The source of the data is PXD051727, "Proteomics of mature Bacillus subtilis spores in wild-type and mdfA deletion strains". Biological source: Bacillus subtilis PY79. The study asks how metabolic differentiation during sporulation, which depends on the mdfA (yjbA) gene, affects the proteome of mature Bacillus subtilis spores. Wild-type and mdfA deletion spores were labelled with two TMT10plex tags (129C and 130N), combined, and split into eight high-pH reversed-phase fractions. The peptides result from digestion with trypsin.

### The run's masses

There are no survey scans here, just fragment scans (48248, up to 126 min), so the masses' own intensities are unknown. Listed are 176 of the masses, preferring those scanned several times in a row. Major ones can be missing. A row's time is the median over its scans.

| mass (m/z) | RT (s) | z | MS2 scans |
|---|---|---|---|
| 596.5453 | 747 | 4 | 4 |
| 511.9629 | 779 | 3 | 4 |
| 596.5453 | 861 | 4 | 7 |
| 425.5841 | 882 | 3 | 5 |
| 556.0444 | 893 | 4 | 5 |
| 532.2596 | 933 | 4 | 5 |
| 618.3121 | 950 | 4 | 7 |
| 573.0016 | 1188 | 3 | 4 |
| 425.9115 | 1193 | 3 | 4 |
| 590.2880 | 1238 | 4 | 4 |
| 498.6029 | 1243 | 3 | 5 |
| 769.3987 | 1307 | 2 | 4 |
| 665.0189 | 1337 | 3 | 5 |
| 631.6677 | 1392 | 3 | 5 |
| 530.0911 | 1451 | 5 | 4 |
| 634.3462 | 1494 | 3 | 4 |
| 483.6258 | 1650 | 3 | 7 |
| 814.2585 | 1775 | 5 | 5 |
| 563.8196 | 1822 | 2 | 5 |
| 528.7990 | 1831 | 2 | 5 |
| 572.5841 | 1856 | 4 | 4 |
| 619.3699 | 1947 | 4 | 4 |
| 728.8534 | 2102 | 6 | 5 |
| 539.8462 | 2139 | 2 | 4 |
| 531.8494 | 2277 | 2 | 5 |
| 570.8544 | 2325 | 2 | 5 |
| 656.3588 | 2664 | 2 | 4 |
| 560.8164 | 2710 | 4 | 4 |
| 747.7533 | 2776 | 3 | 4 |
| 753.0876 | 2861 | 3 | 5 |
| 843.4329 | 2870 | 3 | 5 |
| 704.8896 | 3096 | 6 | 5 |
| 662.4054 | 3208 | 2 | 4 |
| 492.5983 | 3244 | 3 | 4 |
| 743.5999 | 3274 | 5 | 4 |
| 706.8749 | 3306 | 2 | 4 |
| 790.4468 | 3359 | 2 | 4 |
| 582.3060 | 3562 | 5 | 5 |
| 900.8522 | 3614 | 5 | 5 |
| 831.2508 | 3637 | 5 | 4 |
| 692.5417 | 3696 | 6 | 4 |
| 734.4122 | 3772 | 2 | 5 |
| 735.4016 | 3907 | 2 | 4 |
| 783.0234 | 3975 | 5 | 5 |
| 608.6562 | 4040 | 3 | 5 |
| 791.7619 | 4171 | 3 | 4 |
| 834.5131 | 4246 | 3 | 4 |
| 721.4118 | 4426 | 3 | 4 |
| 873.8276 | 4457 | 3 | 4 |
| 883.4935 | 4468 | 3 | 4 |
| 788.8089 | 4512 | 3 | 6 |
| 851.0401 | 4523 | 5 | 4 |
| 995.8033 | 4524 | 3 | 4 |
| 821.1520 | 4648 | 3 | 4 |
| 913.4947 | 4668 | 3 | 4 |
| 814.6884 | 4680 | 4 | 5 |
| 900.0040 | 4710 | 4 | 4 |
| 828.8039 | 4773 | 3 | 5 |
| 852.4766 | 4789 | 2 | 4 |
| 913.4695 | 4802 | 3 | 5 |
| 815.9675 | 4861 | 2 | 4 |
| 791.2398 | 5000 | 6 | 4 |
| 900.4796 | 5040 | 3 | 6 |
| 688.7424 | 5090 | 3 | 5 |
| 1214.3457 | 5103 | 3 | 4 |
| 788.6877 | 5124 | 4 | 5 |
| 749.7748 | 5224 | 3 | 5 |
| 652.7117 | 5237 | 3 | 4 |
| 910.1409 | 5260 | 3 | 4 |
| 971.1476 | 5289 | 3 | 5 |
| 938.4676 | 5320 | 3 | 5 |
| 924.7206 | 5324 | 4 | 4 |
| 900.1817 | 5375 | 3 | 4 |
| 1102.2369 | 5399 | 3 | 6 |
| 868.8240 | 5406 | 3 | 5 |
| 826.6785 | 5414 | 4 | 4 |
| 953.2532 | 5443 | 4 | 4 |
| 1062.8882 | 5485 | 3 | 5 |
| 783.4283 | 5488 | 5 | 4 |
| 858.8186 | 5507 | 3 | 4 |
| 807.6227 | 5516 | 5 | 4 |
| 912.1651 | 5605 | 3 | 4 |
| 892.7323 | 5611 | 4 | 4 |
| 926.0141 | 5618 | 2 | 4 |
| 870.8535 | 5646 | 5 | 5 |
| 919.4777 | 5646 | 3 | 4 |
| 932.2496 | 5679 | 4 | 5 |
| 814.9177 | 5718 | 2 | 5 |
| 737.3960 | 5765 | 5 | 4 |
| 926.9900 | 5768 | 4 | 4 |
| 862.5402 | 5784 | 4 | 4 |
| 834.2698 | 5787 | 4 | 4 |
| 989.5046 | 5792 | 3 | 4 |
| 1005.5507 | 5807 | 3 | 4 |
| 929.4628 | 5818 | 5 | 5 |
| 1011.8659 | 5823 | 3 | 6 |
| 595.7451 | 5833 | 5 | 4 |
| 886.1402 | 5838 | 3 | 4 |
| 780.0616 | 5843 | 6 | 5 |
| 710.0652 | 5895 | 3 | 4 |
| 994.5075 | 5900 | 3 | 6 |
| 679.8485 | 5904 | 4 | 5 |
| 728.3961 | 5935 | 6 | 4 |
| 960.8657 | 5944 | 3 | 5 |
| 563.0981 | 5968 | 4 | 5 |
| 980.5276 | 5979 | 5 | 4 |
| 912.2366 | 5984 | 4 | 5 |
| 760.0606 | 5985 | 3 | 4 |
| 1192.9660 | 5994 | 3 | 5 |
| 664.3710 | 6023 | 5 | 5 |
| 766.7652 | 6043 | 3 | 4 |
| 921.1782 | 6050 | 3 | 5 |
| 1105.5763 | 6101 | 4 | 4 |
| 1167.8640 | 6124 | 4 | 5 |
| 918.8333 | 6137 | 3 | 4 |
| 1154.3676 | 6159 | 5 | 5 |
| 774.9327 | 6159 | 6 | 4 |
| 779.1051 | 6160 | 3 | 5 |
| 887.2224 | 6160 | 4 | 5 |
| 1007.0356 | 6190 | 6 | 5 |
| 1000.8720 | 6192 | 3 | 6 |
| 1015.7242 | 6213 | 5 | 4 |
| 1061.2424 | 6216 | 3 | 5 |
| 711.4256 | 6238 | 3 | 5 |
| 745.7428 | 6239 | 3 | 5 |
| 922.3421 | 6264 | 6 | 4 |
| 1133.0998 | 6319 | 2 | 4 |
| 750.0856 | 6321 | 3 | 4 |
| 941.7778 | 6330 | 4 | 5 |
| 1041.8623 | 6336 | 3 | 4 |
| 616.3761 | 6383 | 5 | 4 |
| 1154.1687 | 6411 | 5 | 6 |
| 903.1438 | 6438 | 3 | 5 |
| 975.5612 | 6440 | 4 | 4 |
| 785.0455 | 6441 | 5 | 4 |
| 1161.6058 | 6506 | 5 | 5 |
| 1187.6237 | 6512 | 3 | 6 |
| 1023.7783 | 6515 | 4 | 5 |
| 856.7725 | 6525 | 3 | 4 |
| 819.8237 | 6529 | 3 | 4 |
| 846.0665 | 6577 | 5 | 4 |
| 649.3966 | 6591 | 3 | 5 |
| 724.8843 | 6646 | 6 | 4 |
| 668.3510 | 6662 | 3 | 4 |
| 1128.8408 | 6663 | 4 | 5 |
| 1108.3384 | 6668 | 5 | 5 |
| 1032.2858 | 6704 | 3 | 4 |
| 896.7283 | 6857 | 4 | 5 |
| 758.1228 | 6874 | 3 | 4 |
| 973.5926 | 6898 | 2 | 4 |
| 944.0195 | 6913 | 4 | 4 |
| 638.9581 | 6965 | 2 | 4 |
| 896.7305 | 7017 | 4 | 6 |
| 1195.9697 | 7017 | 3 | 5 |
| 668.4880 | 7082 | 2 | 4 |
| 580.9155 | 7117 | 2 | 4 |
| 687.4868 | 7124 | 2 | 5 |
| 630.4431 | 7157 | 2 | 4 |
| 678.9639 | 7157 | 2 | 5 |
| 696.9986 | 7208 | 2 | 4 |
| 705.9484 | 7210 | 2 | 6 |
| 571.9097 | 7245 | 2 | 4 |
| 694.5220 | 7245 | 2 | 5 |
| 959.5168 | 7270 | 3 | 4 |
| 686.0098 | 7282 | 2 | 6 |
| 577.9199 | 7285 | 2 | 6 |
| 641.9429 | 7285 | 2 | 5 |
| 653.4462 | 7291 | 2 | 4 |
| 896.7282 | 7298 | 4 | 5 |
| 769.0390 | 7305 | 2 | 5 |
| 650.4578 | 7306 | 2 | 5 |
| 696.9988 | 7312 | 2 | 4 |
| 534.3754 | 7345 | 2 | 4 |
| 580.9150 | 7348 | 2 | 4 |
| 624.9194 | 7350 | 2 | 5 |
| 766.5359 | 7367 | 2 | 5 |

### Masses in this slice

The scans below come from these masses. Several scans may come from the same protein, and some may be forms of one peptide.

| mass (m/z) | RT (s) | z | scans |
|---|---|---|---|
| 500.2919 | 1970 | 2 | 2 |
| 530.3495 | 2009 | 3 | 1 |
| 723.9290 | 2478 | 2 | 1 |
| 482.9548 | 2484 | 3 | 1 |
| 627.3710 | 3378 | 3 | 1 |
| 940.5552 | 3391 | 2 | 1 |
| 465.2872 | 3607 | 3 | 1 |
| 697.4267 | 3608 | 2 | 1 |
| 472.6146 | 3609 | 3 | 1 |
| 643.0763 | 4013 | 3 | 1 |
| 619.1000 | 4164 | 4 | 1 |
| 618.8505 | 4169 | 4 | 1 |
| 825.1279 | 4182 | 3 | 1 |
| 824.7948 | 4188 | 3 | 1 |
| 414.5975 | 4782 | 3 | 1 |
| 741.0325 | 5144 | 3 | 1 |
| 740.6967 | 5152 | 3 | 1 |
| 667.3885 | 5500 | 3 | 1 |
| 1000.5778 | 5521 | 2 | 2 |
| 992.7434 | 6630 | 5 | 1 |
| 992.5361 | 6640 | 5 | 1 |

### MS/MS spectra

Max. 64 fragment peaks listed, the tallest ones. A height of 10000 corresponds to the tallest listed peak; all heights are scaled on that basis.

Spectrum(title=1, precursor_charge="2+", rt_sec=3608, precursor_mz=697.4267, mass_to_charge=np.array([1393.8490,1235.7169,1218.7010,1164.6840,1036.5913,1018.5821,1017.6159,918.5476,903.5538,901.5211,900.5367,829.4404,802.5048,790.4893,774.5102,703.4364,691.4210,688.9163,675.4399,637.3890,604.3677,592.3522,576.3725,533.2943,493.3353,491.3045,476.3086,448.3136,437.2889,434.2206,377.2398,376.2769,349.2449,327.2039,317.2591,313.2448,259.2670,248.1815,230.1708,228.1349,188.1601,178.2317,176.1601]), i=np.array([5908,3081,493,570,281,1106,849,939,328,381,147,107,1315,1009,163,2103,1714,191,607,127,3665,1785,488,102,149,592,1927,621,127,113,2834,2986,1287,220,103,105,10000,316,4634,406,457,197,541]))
Candidate sequences:
1. (tmt)-FVQVVTDK(tmt) (very high)
Ion assignments: 1393.8490 prec | 230.1708 tag ion | 604.3677 b3 | 376.2769 y1 | 377.2398 b1 | 703.4364 b4 | 476.3086 b2 | 592.3522 y3 | 691.4210 y4 | 802.5048 b5 | 349.2449 a1 | 1018.5821 b7 | 790.4893 y5 | 918.5476 y6 | 1017.6159 y7 | 448.3136 a2 | 675.4399 a4 | 491.3045 y2 | 576.3725 a3 | 228.1349 internal-VQ | 901.5211 y6-17 | 903.5538 b6 | 327.2039 internal-VQV | 688.9163 prec-17^2+ | 774.5102 a5 | 900.5367 y6-18

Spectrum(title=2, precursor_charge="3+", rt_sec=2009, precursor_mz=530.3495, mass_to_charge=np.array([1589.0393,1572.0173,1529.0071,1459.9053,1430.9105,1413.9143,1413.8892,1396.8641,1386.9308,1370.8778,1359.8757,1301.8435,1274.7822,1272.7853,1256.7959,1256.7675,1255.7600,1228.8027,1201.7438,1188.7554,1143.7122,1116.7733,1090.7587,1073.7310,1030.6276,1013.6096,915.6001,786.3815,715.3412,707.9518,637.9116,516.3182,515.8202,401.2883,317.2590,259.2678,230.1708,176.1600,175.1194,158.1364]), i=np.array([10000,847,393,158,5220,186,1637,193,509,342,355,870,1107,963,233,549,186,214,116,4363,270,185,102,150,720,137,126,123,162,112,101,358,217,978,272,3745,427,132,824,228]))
Candidate sequences:
1. (tmt)-K(tmt)K(tmt)EDLIR (low)
2. (tmt)-K(tmt)K(tmt)EDLLR (very low)
The sequence fits with Ile and with Leu.
Ion assignments (best match): 1589.0393 prec | 1188.7554 b4 | 401.2883 y3 | 1301.8435 b5 | 175.1194 y1 | 230.1708 tag ion | 516.3182 y4 | 1073.7310 b3

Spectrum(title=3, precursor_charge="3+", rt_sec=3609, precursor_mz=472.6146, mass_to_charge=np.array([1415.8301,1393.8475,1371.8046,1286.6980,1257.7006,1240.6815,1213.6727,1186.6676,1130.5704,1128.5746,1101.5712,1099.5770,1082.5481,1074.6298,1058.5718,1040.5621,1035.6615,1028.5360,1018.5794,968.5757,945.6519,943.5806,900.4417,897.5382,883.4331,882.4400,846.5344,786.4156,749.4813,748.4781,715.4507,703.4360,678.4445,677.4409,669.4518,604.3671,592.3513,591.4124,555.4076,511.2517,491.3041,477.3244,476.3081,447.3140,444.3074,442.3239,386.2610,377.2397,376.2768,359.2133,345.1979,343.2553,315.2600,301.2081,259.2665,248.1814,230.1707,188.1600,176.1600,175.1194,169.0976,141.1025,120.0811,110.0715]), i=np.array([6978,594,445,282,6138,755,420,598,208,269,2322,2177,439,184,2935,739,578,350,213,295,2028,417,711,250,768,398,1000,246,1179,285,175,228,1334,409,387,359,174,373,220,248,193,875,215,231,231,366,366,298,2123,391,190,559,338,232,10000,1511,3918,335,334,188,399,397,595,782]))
Candidate sequences: none found

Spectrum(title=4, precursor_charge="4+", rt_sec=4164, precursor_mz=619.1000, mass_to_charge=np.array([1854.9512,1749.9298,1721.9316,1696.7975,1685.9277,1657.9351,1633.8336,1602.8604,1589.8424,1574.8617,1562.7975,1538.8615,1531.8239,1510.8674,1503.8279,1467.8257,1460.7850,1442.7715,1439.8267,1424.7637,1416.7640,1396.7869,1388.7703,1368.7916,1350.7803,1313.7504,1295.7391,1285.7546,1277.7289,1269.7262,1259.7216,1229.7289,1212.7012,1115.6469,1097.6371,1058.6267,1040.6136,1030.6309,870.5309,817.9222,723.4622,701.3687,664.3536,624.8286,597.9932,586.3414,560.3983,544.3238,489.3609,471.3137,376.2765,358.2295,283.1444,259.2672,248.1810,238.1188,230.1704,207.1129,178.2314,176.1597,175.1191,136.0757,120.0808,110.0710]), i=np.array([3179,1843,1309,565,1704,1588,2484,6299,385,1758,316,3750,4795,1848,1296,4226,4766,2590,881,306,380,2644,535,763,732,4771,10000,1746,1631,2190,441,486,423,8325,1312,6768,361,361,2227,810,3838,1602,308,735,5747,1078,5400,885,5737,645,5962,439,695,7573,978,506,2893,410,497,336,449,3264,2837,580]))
Candidate sequences:
1. (tmt)-GAIDDK(tmt)GPTM(ox)AAFYALK(tmt) selected as M+1 (very high)
Ion assignments: 1295.7391 b9-18 | 1115.6469 b7 | 1058.6267 b6 | 1602.8604 b12 | 376.2765 y1 | 489.3609 y2 | 560.3983 y3 | 1531.8239 b11 | 1313.7504 b9 | 1460.7850 b10 | 1467.8257 b11-64 | 723.4622 y4 | 1538.8615 b12-64 | 136.0757 immonium Y | 230.1704 tag ion | 120.0808 immonium F | 1396.7869 b10-64 | 1442.7715 b10-18 | 870.5309 y5 | 1749.9298 b13 | 1574.8617 a12 | 1285.7546 a9 | 1685.9277 b13-64 | 701.3687 b5 | 1097.6371 b7-18 | 1721.9316 a13 | 1503.8279 a11 | 586.3414 b4 | 471.3137 b3 | 358.2295 b2 | 1212.7012 b8 | 1030.6309 a6 | 1040.6136 b6-18

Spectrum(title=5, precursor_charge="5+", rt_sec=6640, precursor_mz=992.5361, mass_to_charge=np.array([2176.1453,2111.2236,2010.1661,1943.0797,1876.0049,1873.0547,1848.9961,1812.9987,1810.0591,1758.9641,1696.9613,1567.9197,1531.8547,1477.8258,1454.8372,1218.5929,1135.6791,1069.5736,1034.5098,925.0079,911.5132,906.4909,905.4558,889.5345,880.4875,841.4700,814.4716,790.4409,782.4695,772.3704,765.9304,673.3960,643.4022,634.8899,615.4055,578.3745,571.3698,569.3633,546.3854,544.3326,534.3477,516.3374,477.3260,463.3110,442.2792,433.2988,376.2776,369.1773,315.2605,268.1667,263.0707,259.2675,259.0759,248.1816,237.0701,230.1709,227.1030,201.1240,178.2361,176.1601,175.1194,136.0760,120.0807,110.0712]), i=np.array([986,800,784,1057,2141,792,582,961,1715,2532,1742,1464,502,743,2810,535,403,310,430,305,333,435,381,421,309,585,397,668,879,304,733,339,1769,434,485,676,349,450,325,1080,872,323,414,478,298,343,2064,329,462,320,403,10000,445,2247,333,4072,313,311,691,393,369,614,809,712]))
Candidate sequences:
1. (tmt)-INSVM(ox)DETTAGPGK(tmt)PFGEGVNASLTSLLELGEK(tmt)EGFTTK(tmt) selected as M+1 (moderate)
2. (tmt)-INSVM(ox)DETTAGPGK(tmt)PFGEGVN(deam)ASLTSLLELGEK(tmt)EGFTTK(tmt) (very low)
Deamidation and a 13C precursor both add about 1 Da.
Ion assignments (best match): 230.1709 tag ion | 1454.8372 y9 | 1876.0049 b14 | 376.2776 y1 | 643.4022 b4 | 1696.9613 y11 | 1810.0591 y12 | 1567.9197 y10 | 544.3326 b3 | 782.4695 y5 | 120.0807 immonium F | 2111.2236 y15 | 2010.1661 y14 | 578.3745 y3 | 790.4409 b5 | 841.4700 b6-64 | 1218.5929 b9-18 | 615.4055 a4 | 315.2605 a1 | 569.3633 internal-GPGK(tmt) | 634.8899 y7^2+ | 1034.5098 b7 | 477.3260 y2 | 911.5132 y6 | 516.3374 a3

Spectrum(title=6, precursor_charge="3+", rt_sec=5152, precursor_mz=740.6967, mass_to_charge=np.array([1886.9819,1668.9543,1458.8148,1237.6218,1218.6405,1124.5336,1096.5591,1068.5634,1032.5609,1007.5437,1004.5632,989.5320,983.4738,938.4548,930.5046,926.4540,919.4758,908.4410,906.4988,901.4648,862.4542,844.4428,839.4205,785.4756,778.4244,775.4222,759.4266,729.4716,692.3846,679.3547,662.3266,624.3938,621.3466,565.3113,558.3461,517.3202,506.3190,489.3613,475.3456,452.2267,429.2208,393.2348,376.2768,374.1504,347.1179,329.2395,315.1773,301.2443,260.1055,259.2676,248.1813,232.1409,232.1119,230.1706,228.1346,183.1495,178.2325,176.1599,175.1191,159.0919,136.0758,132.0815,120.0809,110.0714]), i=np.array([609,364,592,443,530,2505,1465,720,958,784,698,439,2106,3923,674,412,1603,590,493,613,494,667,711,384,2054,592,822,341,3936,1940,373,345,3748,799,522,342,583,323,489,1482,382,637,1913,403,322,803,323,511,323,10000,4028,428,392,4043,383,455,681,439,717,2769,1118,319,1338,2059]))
Candidate sequences:
1. (tmt)-YLDAM(ox)SGLWC(cam)VNIGYGR (very high)
Ion assignments: 230.1706 tag ion | 692.3846 b4 | 938.4548 y8 | 621.3466 b3 | 159.0919 immonium W | 1124.5336 y9 | 983.4738 b7 | 778.4244 y7 | 679.3547 y6 | 919.4758 b7-64 | 452.2267 y4 | 1096.5591 b8 | 136.0758 immonium Y | 1032.5609 b8-64 | 565.3113 y5 | 1068.5634 a8 | 175.1191 y1 | 839.4205 b5 | 393.2348 b1 | 775.4222 b5-64 | 908.4410 b6-18 | 506.3190 b2 | 1218.6405 b9-64 | 862.4542 b6-64 | 1237.6218 y10 | 232.1409 y2 | 926.4540 b6 | 374.1504 internal-C(cam)VN | 232.1119 internal-C(cam)V-28 | 228.1346 internal-NI | 662.3266 y6-17 | 260.1055 internal-C(cam)V | 347.1179 internal-WC(cam)

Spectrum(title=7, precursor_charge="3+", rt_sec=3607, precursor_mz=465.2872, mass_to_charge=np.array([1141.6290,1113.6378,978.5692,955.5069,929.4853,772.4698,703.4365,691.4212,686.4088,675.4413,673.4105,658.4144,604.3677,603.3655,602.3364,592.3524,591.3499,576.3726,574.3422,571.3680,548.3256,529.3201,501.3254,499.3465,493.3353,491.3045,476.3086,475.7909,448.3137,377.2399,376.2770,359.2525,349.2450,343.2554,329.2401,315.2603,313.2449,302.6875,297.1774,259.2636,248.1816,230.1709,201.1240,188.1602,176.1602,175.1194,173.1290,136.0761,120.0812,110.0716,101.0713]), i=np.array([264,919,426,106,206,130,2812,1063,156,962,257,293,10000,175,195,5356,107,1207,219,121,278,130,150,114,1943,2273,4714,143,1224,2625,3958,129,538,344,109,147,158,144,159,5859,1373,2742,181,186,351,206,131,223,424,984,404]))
Same neutral mass as scan 1, in a different charge state and at about the same time. Recurring here: that scan's b1, b2, b3, b4, y1, y2, y3 and y4.
Candidate sequences:
1. (tmt)-FVQVVTDK(tmt) (very high)
Ion assignments: 604.3677 b3 | 592.3524 y3 | 476.3086 b2 | 376.2770 y1 | 703.4365 b4 | 230.1709 tag ion | 377.2399 b1 | 491.3045 y2 | 448.3137 a2 | 576.3726 a3 | 691.4212 y4 | 675.4413 a4 | 349.2450 a1 | 120.0812 immonium F | 101.0713 immonium Q | 673.4105 y4-18 | 574.3422 y3-18 | 201.1240 internal-VT | 686.4088 b4-17 | 173.1290 internal-VT-28 | 359.2525 y1-17

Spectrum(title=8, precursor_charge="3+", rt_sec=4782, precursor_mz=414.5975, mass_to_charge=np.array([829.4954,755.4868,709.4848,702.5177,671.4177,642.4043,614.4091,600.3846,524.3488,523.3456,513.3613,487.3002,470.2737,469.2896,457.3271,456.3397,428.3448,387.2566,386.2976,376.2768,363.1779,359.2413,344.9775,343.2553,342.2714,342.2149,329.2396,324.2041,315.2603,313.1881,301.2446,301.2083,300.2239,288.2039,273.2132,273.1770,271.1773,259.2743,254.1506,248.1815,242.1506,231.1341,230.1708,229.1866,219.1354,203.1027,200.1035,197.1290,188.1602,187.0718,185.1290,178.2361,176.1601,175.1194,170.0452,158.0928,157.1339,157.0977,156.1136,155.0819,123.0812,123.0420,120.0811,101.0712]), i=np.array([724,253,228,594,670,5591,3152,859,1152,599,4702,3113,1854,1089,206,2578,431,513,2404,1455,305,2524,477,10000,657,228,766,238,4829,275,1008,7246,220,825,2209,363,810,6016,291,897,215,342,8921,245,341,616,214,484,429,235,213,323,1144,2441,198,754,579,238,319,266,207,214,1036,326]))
Candidate sequences:
1. (tmt)-LLGELQALR (very high)
Ion assignments: 343.2553 b1 | 230.1708 tag ion | 642.4043 b4 | 315.2603 a1 | 513.3613 b3 | 614.4091 a4 | 487.3002 y4 | 456.3397 b2 | 359.2413 y3 | 175.1194 y1 | 470.2737 y4-17 | 469.2896 y4-18 | 600.3846 y5 | 288.2039 y2 | 271.1773 y2-17 | 158.0928 y1-17 | 157.1339 internal-AL-28 | 428.3448 a2 | 101.0712 immonium Q | 313.1881 internal-LQA | 755.4868 b5 | 187.0718 internal-GE | 342.2149 y3-17 | 242.1506 internal-LQ | 200.1035 internal-QA | 185.1290 internal-AL

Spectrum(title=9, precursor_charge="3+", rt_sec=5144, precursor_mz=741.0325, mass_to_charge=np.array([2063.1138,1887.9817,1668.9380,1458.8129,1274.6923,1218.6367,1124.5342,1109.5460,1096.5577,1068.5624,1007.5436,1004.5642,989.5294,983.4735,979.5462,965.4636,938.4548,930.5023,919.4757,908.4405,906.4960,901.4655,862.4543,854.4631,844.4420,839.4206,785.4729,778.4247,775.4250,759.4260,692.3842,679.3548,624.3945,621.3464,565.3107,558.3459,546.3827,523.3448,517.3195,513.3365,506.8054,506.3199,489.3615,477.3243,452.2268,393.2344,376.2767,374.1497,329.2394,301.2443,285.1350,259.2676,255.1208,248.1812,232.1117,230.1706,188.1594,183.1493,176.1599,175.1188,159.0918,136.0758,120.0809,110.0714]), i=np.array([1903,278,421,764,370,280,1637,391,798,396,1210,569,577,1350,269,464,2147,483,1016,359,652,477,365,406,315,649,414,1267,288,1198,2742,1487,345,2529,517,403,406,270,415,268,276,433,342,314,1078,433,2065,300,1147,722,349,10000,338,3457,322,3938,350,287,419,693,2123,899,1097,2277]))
Candidate sequences:
1. (tmt)-YLDAM(ox)SGLWC(cam)VNIGYGR selected as M+1 (very high)
Ion assignments: 230.1706 tag ion | 692.3842 b4 | 621.3464 b3 | 938.4548 y8 | 159.0918 immonium W | 1124.5342 y9 | 679.3548 y6 | 983.4735 b7 | 778.4247 y7 | 452.2268 y4 | 919.4757 b7-64 | 136.0758 immonium Y | 1096.5577 b8 | 175.1188 y1 | 839.4206 b5 | 565.3107 y5 | 965.4636 b7-18 | 393.2344 b1 | 506.3199 b2 | 1068.5624 a8 | 862.4543 b6-64 | 908.4405 b6-18 | 374.1497 internal-C(cam)VN | 775.4250 b5-64 | 1218.6367 b9-64

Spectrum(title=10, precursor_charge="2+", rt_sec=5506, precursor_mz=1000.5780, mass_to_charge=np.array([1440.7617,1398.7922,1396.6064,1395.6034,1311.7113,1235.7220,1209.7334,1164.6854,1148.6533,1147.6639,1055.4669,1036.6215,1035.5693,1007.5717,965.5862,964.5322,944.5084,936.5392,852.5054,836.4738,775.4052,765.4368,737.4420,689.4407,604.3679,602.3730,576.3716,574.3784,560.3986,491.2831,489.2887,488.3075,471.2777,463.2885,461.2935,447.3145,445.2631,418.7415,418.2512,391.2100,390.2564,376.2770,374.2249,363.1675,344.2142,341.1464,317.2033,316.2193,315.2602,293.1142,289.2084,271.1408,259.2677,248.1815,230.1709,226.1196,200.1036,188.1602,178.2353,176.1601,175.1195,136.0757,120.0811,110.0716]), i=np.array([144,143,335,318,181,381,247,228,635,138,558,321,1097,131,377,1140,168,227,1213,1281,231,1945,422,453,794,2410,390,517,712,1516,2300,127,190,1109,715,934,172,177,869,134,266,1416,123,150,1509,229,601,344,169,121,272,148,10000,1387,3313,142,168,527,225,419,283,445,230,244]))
Candidate sequences:
1. (tmt)-STALYAQAIYELAK(tmt) (very high)
Ion assignments: 230.1709 tag ion | 602.3730 b4 | 489.2887 b3 | 765.4368 b5 | 376.2770 y1 | 836.4738 b6 | 852.5054 y5 | 964.5322 b7 | 1035.5693 b8 | 447.3145 y2 | 418.2512 b2 | 461.2935 a3 | 560.3986 y3 | 1148.6533 b9 | 317.2033 b1 | 574.3784 a4 | 689.4407 y4 | 136.0757 immonium Y | 737.4420 a5 | 1235.7220 y9 | 965.5862 y6 | 1036.6215 y7 | 289.2084 a1 | 390.2564 a2 | 1164.6854 y8 | 936.5392 a7 | 471.2777 b3-18 | 1311.7113 b10 | 200.1036 internal-AQ | 363.1675 internal-YAQ | 271.1408 internal-AQA | 1440.7617 b11 | 1398.7922 y10 | 1147.6639 y8-17 | 1007.5717 a8 | 293.1142 internal-YE

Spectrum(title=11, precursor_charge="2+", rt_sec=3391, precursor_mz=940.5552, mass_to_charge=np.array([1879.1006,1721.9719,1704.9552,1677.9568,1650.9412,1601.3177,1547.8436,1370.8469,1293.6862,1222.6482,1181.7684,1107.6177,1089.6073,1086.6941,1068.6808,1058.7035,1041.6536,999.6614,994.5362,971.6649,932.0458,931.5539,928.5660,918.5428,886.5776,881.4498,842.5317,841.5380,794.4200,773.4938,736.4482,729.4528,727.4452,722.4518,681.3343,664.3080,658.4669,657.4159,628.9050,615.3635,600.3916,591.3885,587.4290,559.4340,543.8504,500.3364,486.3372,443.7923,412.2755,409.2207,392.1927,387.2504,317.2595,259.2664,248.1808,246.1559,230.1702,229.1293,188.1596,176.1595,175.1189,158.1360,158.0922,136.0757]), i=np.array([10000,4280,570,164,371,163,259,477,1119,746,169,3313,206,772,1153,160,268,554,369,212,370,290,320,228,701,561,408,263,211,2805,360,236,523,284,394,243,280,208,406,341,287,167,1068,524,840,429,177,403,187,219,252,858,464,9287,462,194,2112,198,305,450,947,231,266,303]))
Candidate sequences:
1. (tmt)-K(tmt)ADLISIGGGTYAR (very high)
Ion assignments: 1107.6177 y11 | 773.4938 b3 | 230.1702 tag ion | 1068.6808 b6-18 | 1293.6862 y13 | 587.4290 b1 | 175.1189 y1 | 1086.6941 b6 | 1222.6482 y12 | 886.5776 b4 | 881.4498 y9 | 999.6614 b5 | 559.4340 a1 | 727.4452 b11-18^2+ | 1370.8469 b10 | 628.9050 b8^2+ | 681.3343 y7 | 932.0458 prec-17^2+ | 994.5362 y10 | 736.4482 b11^2+ | 136.0757 immonium Y | 931.5539 prec-18^2+ | 600.3916 b7^2+ | 658.4669 b2 | 158.0922 y1-17 | 392.1927 y3-17 | 664.3080 y7-17 | 409.2207 y3 | 971.6649 a5 | 794.4200 y8 | 657.4159 b9^2+ | 1089.6073 y11-18 | 229.1293 y2-17 | 246.1559 y2 | 1181.7684 b7-18 | 591.3885 b7-18^2+ | 1058.7035 a6

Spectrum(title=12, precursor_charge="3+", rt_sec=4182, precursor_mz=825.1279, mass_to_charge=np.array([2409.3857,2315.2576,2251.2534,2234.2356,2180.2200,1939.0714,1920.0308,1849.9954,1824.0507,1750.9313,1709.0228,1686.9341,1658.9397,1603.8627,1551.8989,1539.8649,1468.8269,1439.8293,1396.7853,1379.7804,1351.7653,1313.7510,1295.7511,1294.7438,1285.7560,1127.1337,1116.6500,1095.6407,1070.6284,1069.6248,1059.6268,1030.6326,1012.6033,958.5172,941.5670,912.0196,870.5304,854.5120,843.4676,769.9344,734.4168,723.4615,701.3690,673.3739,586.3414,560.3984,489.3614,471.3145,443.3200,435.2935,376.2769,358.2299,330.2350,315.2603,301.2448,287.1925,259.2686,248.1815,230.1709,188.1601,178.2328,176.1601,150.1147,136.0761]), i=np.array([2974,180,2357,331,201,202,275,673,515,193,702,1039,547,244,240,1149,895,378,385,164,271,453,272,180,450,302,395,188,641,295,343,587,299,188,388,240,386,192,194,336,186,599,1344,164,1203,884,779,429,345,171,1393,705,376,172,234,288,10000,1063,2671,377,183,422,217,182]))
Candidate sequences:
1. (tmt)-GAIDDK(tmt)GPTM(ox)AAFYALK(tmt) selected as M+1 (very high)
Ion assignments: 230.1709 tag ion | 376.2769 y1 | 701.3690 b5 | 586.3414 b4 | 560.3984 y3 | 489.3614 y2 | 358.2299 b2 | 723.4615 y4 | 1313.7510 b9 | 1285.7560 a9 | 471.3145 b3 | 941.5670 y6 | 870.5304 y5 | 1396.7853 b10-64 | 330.2350 a2 | 443.3200 a3 | 1012.6033 y7 | 287.1925 b1 | 1920.0308 b15-64 | 1295.7511 b9-18 | 1095.6407 y8-64 | 136.0761 immonium Y | 673.3739 a5

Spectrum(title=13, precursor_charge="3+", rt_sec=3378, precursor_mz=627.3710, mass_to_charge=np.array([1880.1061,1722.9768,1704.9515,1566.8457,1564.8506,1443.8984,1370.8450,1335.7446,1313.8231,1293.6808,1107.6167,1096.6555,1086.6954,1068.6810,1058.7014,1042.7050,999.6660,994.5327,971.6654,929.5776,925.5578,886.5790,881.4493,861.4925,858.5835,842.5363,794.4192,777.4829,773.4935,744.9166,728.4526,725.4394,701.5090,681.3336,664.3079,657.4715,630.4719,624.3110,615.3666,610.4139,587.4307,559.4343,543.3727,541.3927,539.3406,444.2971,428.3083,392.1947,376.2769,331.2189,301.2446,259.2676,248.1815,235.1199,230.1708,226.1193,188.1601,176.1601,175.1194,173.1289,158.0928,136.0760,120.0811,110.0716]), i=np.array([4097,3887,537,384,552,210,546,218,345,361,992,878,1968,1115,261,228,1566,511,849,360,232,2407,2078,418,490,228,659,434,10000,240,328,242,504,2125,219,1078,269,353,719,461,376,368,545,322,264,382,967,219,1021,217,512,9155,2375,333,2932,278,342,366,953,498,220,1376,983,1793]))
Same neutral mass as scan 11, at another charge and at about the same time. The peaks in common include that scan's b10, y1, y7, y8, y9, y10, y11 and y13.
Candidate sequences:
1. (tmt)-K(tmt)ADLISIGGGTYAR (very high)
Ion assignments: 773.4935 b3 | 1880.1061 prec | 230.1708 tag ion | 886.5790 b4 | 681.3336 y7 | 881.4493 y9 | 1086.6954 b6 | 999.6660 b5 | 136.0760 immonium Y | 1068.6810 b6-18 | 1107.6167 y11 | 175.1194 y1 | 971.6654 a5 | 794.4192 y8 | 1370.8450 b10 | 994.5327 y10 | 858.5835 a4 | 587.4307 b1 | 559.4343 a1 | 1293.6808 y13 | 624.3110 y6 | 1313.8231 b9 | 630.4719 a2 | 1058.7014 a6 | 158.0928 y1-17 | 392.1947 y3-17 | 664.3079 y7-17

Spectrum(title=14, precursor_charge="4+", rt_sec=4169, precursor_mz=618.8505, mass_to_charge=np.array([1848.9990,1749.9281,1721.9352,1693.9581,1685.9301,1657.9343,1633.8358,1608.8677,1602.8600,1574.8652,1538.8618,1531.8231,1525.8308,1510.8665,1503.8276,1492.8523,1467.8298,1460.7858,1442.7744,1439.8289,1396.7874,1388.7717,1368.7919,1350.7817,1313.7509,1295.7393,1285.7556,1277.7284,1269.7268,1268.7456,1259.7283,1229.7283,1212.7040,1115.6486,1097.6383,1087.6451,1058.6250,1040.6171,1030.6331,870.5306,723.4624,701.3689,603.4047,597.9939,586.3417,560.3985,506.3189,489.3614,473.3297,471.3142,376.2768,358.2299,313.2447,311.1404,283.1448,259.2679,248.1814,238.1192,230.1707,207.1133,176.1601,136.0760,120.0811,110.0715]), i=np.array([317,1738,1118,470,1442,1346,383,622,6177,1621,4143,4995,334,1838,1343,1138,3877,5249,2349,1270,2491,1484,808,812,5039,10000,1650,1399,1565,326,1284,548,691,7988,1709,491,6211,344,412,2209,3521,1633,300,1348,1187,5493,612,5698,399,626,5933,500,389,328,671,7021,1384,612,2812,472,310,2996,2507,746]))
Candidate sequences:
1. (tmt)-GAIDDK(tmt)GPTM(ox)AAFYALK(tmt) (very high)
Ion assignments: 1295.7393 b9-18 | 1115.6486 b7 | 1058.6250 b6 | 1602.8600 b12 | 376.2768 y1 | 489.3614 y2 | 560.3985 y3 | 1460.7858 b10 | 1313.7509 b9 | 1531.8231 b11 | 1538.8618 b12-64 | 1467.8298 b11-64 | 723.4624 y4 | 136.0760 immonium Y | 230.1707 tag ion | 120.0811 immonium F | 1396.7874 b10-64 | 1442.7744 b10-18 | 870.5306 y5 | 1749.9281 b13 | 1097.6383 b7-18 | 1285.7556 a9 | 701.3689 b5 | 1574.8652 a12 | 1685.9301 b13-64 | 1503.8276 a11 | 586.3417 b4 | 1721.9352 a13 | 1212.7040 b8 | 283.1448 internal-FY-28 | 471.3142 b3 | 358.2299 b2 | 1030.6331 a6 | 1040.6171 b6-18 | 311.1404 internal-FY | 1848.9990 b14-64

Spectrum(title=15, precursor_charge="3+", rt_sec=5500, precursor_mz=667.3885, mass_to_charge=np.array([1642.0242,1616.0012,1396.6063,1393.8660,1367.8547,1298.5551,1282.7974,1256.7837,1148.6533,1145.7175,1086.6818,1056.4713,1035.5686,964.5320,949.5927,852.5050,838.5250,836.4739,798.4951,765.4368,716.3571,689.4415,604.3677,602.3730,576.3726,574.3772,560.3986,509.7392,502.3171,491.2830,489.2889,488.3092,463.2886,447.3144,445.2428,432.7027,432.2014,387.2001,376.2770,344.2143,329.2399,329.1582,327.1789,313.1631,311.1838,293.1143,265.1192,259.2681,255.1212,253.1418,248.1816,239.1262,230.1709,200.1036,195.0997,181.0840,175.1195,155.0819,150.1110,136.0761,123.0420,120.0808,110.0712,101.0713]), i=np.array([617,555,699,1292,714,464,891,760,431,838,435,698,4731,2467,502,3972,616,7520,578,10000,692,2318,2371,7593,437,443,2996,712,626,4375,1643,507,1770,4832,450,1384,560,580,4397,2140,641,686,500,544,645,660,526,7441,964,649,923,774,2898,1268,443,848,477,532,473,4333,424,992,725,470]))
The same neutral mass as scan 10, in a different charge state and at about the same time. The peaks in common include that scan's b7, b8, b9, y1, y2, y3, y4 and y5.
Candidate sequences:
1. (tmt)-STALYAQAIYELAK(tmt) (very high)
Ion assignments: 765.4368 b5 | 602.3730 b4 | 836.4739 b6 | 447.3144 y2 | 1035.5686 b8 | 376.2770 y1 | 136.0761 immonium Y | 852.5050 y5 | 560.3986 y3 | 230.1709 tag ion | 964.5320 b7 | 689.4415 y4 | 489.2889 b3 | 200.1036 internal-AQ | 293.1143 internal-YE | 265.1192 internal-YE-28 | 101.0713 immonium Q | 574.3772 a4 | 1148.6533 b9

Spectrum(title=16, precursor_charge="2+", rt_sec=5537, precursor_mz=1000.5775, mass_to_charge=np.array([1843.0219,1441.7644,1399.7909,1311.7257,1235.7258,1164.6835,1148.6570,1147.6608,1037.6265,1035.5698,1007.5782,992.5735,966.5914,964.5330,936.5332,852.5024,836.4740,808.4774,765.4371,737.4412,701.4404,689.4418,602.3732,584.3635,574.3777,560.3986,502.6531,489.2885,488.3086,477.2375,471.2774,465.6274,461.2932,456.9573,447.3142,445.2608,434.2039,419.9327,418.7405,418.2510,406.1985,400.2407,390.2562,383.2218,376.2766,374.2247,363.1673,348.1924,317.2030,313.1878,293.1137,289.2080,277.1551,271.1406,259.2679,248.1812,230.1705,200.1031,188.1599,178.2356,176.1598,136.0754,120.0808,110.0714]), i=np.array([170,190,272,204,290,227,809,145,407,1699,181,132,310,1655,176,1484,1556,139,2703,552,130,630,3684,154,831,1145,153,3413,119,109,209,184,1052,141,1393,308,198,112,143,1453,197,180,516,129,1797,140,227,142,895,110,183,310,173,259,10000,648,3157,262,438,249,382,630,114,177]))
The same precursor as scan 10. Shared peaks include scan 10's b10, y1, y2, y3, y4, y5, y8 and y9.
Candidate sequences:
1. (tmt)-STALYAQAIYELAK(tmt) (very high)
Ion assignments: 602.3732 b4 | 489.2885 b3 | 230.1705 tag ion | 765.4371 b5 | 376.2766 y1 | 1035.5698 b8 | 964.5330 b7 | 836.4740 b6 | 852.5024 y5 | 418.2510 b2 | 447.3142 y2 | 560.3986 y3 | 461.2932 a3 | 317.2030 b1 | 574.3777 a4 | 1148.6570 b9 | 689.4418 y4 | 136.0754 immonium Y | 737.4412 a5 | 390.2562 a2 | 289.2080 a1 | 1235.7258 y9 | 200.1031 internal-AQ | 271.1406 internal-AQA | 363.1673 internal-YAQ | 1164.6835 y8 | 471.2774 b3-18 | 1311.7257 b10 | 434.2039 internal-YAQA | 406.1985 internal-IYE | 293.1137 internal-YE | 1007.5782 a8 | 400.2407 b2-18 | 936.5332 a7 | 277.1551 internal-LY | 584.3635 b4-18 | 1147.6608 y8-17 | 348.1924 internal-ALY | 808.4774 a6 | 313.1878 internal-QAI | 477.2375 internal-AIYE

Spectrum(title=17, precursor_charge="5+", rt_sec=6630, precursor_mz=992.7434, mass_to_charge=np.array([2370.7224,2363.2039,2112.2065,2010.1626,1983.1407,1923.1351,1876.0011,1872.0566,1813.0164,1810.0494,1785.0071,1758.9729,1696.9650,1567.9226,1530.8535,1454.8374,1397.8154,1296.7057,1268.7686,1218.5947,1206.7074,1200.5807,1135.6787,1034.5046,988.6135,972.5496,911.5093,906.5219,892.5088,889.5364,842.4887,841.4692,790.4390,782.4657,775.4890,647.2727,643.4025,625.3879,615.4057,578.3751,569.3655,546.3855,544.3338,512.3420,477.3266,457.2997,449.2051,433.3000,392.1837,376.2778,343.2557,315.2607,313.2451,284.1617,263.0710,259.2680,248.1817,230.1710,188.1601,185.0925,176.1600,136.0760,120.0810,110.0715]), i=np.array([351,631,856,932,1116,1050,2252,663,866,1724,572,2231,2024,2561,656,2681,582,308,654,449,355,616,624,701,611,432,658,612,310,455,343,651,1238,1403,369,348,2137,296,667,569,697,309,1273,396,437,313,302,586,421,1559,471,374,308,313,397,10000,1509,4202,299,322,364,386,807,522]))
Candidate sequences:
1. (tmt)-INSVM(ox)DETTAGPGK(tmt)PFGEGVNASLTSLLELGEK(tmt)EGFTTK(tmt) selected as M+2 (high)
2. (tmt)-INSVM(ox)DETTAGPGK(tmt)PFGEGVN(deam)ASLTSLLELGEK(tmt)EGFTTK(tmt) selected as M+1 (very low)
Deamidation and a 13C precursor both add about 1 Da.
Ion assignments (best match): 230.1710 tag ion | 1454.8374 y9 | 1567.9226 y10 | 1876.0011 b14 | 643.4025 b4 | 1696.9650 y11 | 1810.0494 y12 | 376.2778 y1 | 782.4657 y5 | 544.3338 b3 | 790.4390 b5 | 1923.1351 y13 | 2010.1626 y14 | 120.0810 immonium F | 1034.5046 b7 | 569.3655 internal-GPGK(tmt) | 615.4057 a4 | 911.5093 y6 | 1268.7686 y7 | 841.4692 b6-64 | 2363.2039 b19 | 1397.8154 y8 | 578.3751 y3 | 343.2557 b1 | 1218.5947 b9-18 | 477.3266 y2 | 263.0710 internal-M(ox)D | 512.3420 internal-PGK(tmt) | 315.2607 a1 | 457.2997 b2 | 625.3879 b4-18

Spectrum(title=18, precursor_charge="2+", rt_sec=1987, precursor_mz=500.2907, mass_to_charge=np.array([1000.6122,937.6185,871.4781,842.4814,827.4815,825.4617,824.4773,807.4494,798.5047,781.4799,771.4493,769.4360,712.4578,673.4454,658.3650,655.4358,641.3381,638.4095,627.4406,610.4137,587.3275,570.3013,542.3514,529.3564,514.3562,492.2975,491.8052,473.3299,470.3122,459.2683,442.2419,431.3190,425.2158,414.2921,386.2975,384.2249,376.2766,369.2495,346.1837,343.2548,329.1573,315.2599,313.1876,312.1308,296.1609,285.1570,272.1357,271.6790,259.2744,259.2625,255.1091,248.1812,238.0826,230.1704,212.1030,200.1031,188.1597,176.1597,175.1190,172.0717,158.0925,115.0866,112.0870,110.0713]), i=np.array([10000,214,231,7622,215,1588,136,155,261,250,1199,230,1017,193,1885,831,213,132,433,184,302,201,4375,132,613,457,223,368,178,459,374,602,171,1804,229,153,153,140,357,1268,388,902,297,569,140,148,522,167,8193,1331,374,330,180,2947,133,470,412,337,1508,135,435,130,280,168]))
Candidate sequences: unassigned

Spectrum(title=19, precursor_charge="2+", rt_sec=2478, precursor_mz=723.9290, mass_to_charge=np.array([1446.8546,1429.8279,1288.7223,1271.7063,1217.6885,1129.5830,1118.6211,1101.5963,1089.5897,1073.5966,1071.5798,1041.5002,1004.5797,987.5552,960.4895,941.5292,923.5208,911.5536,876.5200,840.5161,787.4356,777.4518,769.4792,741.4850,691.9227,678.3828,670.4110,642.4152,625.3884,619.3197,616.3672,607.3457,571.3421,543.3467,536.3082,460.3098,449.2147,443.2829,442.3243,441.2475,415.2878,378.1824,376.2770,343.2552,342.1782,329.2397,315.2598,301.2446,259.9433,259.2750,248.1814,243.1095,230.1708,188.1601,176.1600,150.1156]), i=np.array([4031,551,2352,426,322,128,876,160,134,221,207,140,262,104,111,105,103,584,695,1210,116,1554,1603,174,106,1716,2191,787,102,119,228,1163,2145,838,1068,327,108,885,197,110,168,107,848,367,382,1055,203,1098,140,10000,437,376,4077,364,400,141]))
Candidate sequences:
1. (tmt)-VNQVVAAC(cam)K(tmt) (very high)
Ion assignments: 230.1708 tag ion | 1446.8546 prec | 670.4110 b4 | 571.3421 b3 | 678.3828 y4 | 769.4792 b5 | 777.4518 y5 | 840.5161 b6 | 607.3457 y3 | 301.2446 a1 | 536.3082 y2 | 329.2397 b1 | 443.2829 b2 | 1118.6211 y8 | 376.2770 y1 | 543.3467 a3 | 642.4152 a4 | 876.5200 y6 | 911.5536 b7 | 342.1782 internal-NQV | 243.1095 internal-NQ | 1004.5797 y7 | 1071.5798 b8 | 741.4850 a5 | 415.2878 a2 | 1101.5963 y8-17 | 441.2475 internal-NQVV | 987.5552 y7-17

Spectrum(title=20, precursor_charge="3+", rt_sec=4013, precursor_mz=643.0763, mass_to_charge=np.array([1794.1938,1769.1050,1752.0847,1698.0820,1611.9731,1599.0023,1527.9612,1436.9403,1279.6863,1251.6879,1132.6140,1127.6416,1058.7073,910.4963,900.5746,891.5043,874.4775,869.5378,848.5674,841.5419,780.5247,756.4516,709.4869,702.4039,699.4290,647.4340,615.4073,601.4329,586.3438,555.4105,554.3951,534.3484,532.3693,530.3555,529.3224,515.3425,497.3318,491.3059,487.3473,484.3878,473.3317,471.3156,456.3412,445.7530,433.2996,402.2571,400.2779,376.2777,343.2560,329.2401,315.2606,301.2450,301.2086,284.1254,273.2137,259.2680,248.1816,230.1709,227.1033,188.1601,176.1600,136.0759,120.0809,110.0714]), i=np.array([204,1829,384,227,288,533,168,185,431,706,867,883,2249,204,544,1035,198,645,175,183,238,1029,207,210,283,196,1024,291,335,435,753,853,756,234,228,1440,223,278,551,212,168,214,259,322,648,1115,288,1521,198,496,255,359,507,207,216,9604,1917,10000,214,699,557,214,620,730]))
Candidate sequences:
1. (tmt)-GLEVAGLIPN(deam)K(tmt)K(tmt) (low)
Ion assignments: 230.1709 tag ion | 1058.7073 y5 | 376.2777 y1 | 756.4516 b6 | 869.5378 b7 | 400.2779 b2 | 699.4290 b5 | 529.3224 b3 | 841.5419 a7 | 848.5674 y3 | 1527.9612 y10

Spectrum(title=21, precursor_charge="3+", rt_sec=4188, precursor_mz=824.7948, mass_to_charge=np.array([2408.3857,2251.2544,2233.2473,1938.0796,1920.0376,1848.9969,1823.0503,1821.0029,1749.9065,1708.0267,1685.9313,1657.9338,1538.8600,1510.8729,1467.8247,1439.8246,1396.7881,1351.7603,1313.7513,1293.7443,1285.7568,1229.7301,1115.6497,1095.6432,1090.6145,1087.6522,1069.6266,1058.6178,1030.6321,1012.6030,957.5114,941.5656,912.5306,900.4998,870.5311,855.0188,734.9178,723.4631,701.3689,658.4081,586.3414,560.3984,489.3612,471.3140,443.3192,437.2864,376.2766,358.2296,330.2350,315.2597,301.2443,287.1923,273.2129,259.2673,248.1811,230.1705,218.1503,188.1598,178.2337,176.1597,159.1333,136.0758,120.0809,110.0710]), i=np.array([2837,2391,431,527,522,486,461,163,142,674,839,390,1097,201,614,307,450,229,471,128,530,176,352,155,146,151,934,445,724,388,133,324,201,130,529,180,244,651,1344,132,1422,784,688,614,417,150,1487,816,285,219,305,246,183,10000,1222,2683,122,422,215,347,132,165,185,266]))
The same neutral mass as scan 14, in a different charge state and at about the same time. Recurring here: scan 14's b6, b7, b9, y1, y2, y3, y4 and y5.
Candidate sequences:
1. (tmt)-GAIDDK(tmt)GPTM(ox)AAFYALK(tmt) (very high)
Ion assignments: 230.1705 tag ion | 376.2766 y1 | 586.3414 b4 | 701.3689 b5 | 1538.8600 b12-64 | 1685.9313 b13-64 | 358.2296 b2 | 560.3984 y3 | 1030.6321 a6 | 489.3612 y2 | 1708.0267 y12-64 | 723.4631 y4 | 471.3140 b3 | 1467.8247 b11-64 | 1285.7568 a9 | 870.5311 y5 | 1938.0796 y14-64 | 1920.0376 b15-64 | 1848.9969 b14-64 | 1313.7513 b9 | 1823.0503 y13-64 | 1396.7881 b10-64 | 1058.6178 b6 | 443.3192 a3 | 1012.6030 y7 | 1115.6497 b7 | 941.5656 y6 | 330.2350 a2 | 287.1923 b1 | 120.0809 immonium F | 136.0758 immonium Y | 1095.6432 y8-64 | 1087.6522 a7 | 1293.7443 y10-64

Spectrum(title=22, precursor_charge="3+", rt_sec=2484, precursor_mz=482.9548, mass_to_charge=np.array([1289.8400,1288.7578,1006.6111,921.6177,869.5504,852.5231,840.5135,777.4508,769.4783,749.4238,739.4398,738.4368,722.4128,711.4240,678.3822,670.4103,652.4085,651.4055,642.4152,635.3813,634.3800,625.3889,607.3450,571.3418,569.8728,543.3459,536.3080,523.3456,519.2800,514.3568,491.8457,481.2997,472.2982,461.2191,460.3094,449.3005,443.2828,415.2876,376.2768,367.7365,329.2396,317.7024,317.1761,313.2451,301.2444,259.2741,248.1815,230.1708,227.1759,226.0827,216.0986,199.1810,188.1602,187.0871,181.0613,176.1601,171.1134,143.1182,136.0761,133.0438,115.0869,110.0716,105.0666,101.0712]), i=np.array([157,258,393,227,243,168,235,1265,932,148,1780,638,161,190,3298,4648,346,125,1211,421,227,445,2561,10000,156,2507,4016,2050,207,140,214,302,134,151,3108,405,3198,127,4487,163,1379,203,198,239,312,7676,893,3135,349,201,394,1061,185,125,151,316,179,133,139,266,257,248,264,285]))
The same neutral mass as scan 19, at another charge and at about the same time. The peaks in common include that scan's b4, b5, b6, y1, y2, y3, y4 and y5.
Candidate sequences:
1. (tmt)-VNQVVAAC(cam)K(tmt) (very high)
Ion assignments: 571.3418 b3 | 670.4103 b4 | 376.2768 y1 | 536.3080 y2 | 678.3822 y4 | 443.2828 b2 | 230.1708 tag ion | 607.3450 y3 | 543.3459 a3 | 329.2396 b1 | 777.4508 y5 | 642.4152 a4 | 769.4783 b5 | 301.2444 a1 | 101.0712 immonium Q | 133.0438 immonium C(cam) | 840.5135 b6 | 519.2800 y2-17 | 171.1134 internal-VA | 143.1182 internal-VA-28 | 415.2876 a2

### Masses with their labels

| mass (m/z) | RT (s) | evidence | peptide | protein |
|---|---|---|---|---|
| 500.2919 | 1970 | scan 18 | no label | - |
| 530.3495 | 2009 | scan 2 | (tmt)-K(tmt)K(tmt)EDLIR (I or L uncertain) | ytjP (or a close relative) |
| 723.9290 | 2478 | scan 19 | (tmt)-VNQVVAAC(cam)K(tmt) | yhxA |
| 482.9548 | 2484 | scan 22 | (tmt)-VNQVVAAC(cam)K(tmt) | yhxA |
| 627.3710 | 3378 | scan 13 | (tmt)-K(tmt)ADLISIGGGTYAR | ytjP |
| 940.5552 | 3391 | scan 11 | (tmt)-K(tmt)ADLISIGGGTYAR | ytjP |
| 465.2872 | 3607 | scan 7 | (tmt)-FVQVVTDK(tmt) | ytjP |
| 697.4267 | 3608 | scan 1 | (tmt)-FVQVVTDK(tmt) | ytjP |
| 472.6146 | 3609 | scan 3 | no label | - |
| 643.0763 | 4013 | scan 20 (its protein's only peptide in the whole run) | (tmt)-GLEVAGLIPN(deam)K(tmt)K(tmt) (uncertain) | Uncharacterized protein (A0A8I1WFS0), if the peptide is right (rests on one peptide) |
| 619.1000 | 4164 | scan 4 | (tmt)-GAIDDK(tmt)GPTM(ox)AAFYALK(tmt) selected as M+1 | ytjP |
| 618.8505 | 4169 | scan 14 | (tmt)-GAIDDK(tmt)GPTM(ox)AAFYALK(tmt) | ytjP |
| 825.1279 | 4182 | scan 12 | (tmt)-GAIDDK(tmt)GPTM(ox)AAFYALK(tmt) selected as M+1 | ytjP |
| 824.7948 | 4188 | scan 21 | (tmt)-GAIDDK(tmt)GPTM(ox)AAFYALK(tmt) | ytjP |
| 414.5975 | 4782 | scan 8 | (tmt)-LLGELQALR | yhxA |
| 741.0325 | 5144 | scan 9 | (tmt)-YLDAM(ox)SGLWC(cam)VNIGYGR selected as M+1 | yhxA |
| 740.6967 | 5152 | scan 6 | (tmt)-YLDAM(ox)SGLWC(cam)VNIGYGR | yhxA |
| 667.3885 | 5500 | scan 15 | (tmt)-STALYAQAIYELAK(tmt) | ytjP |
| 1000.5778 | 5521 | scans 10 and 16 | (tmt)-STALYAQAIYELAK(tmt) | ytjP |
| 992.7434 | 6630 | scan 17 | (tmt)-INSVM(ox)DETTAGPGK(tmt)PFGEGVNASLTSLLELGEK(tmt)EGFTTK(tmt) selected as M+2 | ytjP |
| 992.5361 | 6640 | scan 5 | (tmt)-INSVM(ox)DETTAGPGK(tmt)PFGEGVNASLTSLLELGEK(tmt)EGFTTK(tmt) selected as M+1 (uncertain) | ytjP |

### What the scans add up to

- Scans 1, 2, 4, 5, 7, 10, 11, 12, 13, 14, 15, 16, 17 and 21: 6 peptides of Putative dipeptidase YtjP (ytjP, O34944). These scans cover residues 10-16, 24-62, 113-129, 298-305, 403-416 and 450-463 of its 463 residues. 1 of the peptides could also come from a close relative.
- Scans 6, 8, 9, 19 and 22: 3 peptides of Uncharacterized aminotransferase YhxA (yhxA, P33189). These scans cover residues 54-70, 353-361 and 395-403 of its 450 residues.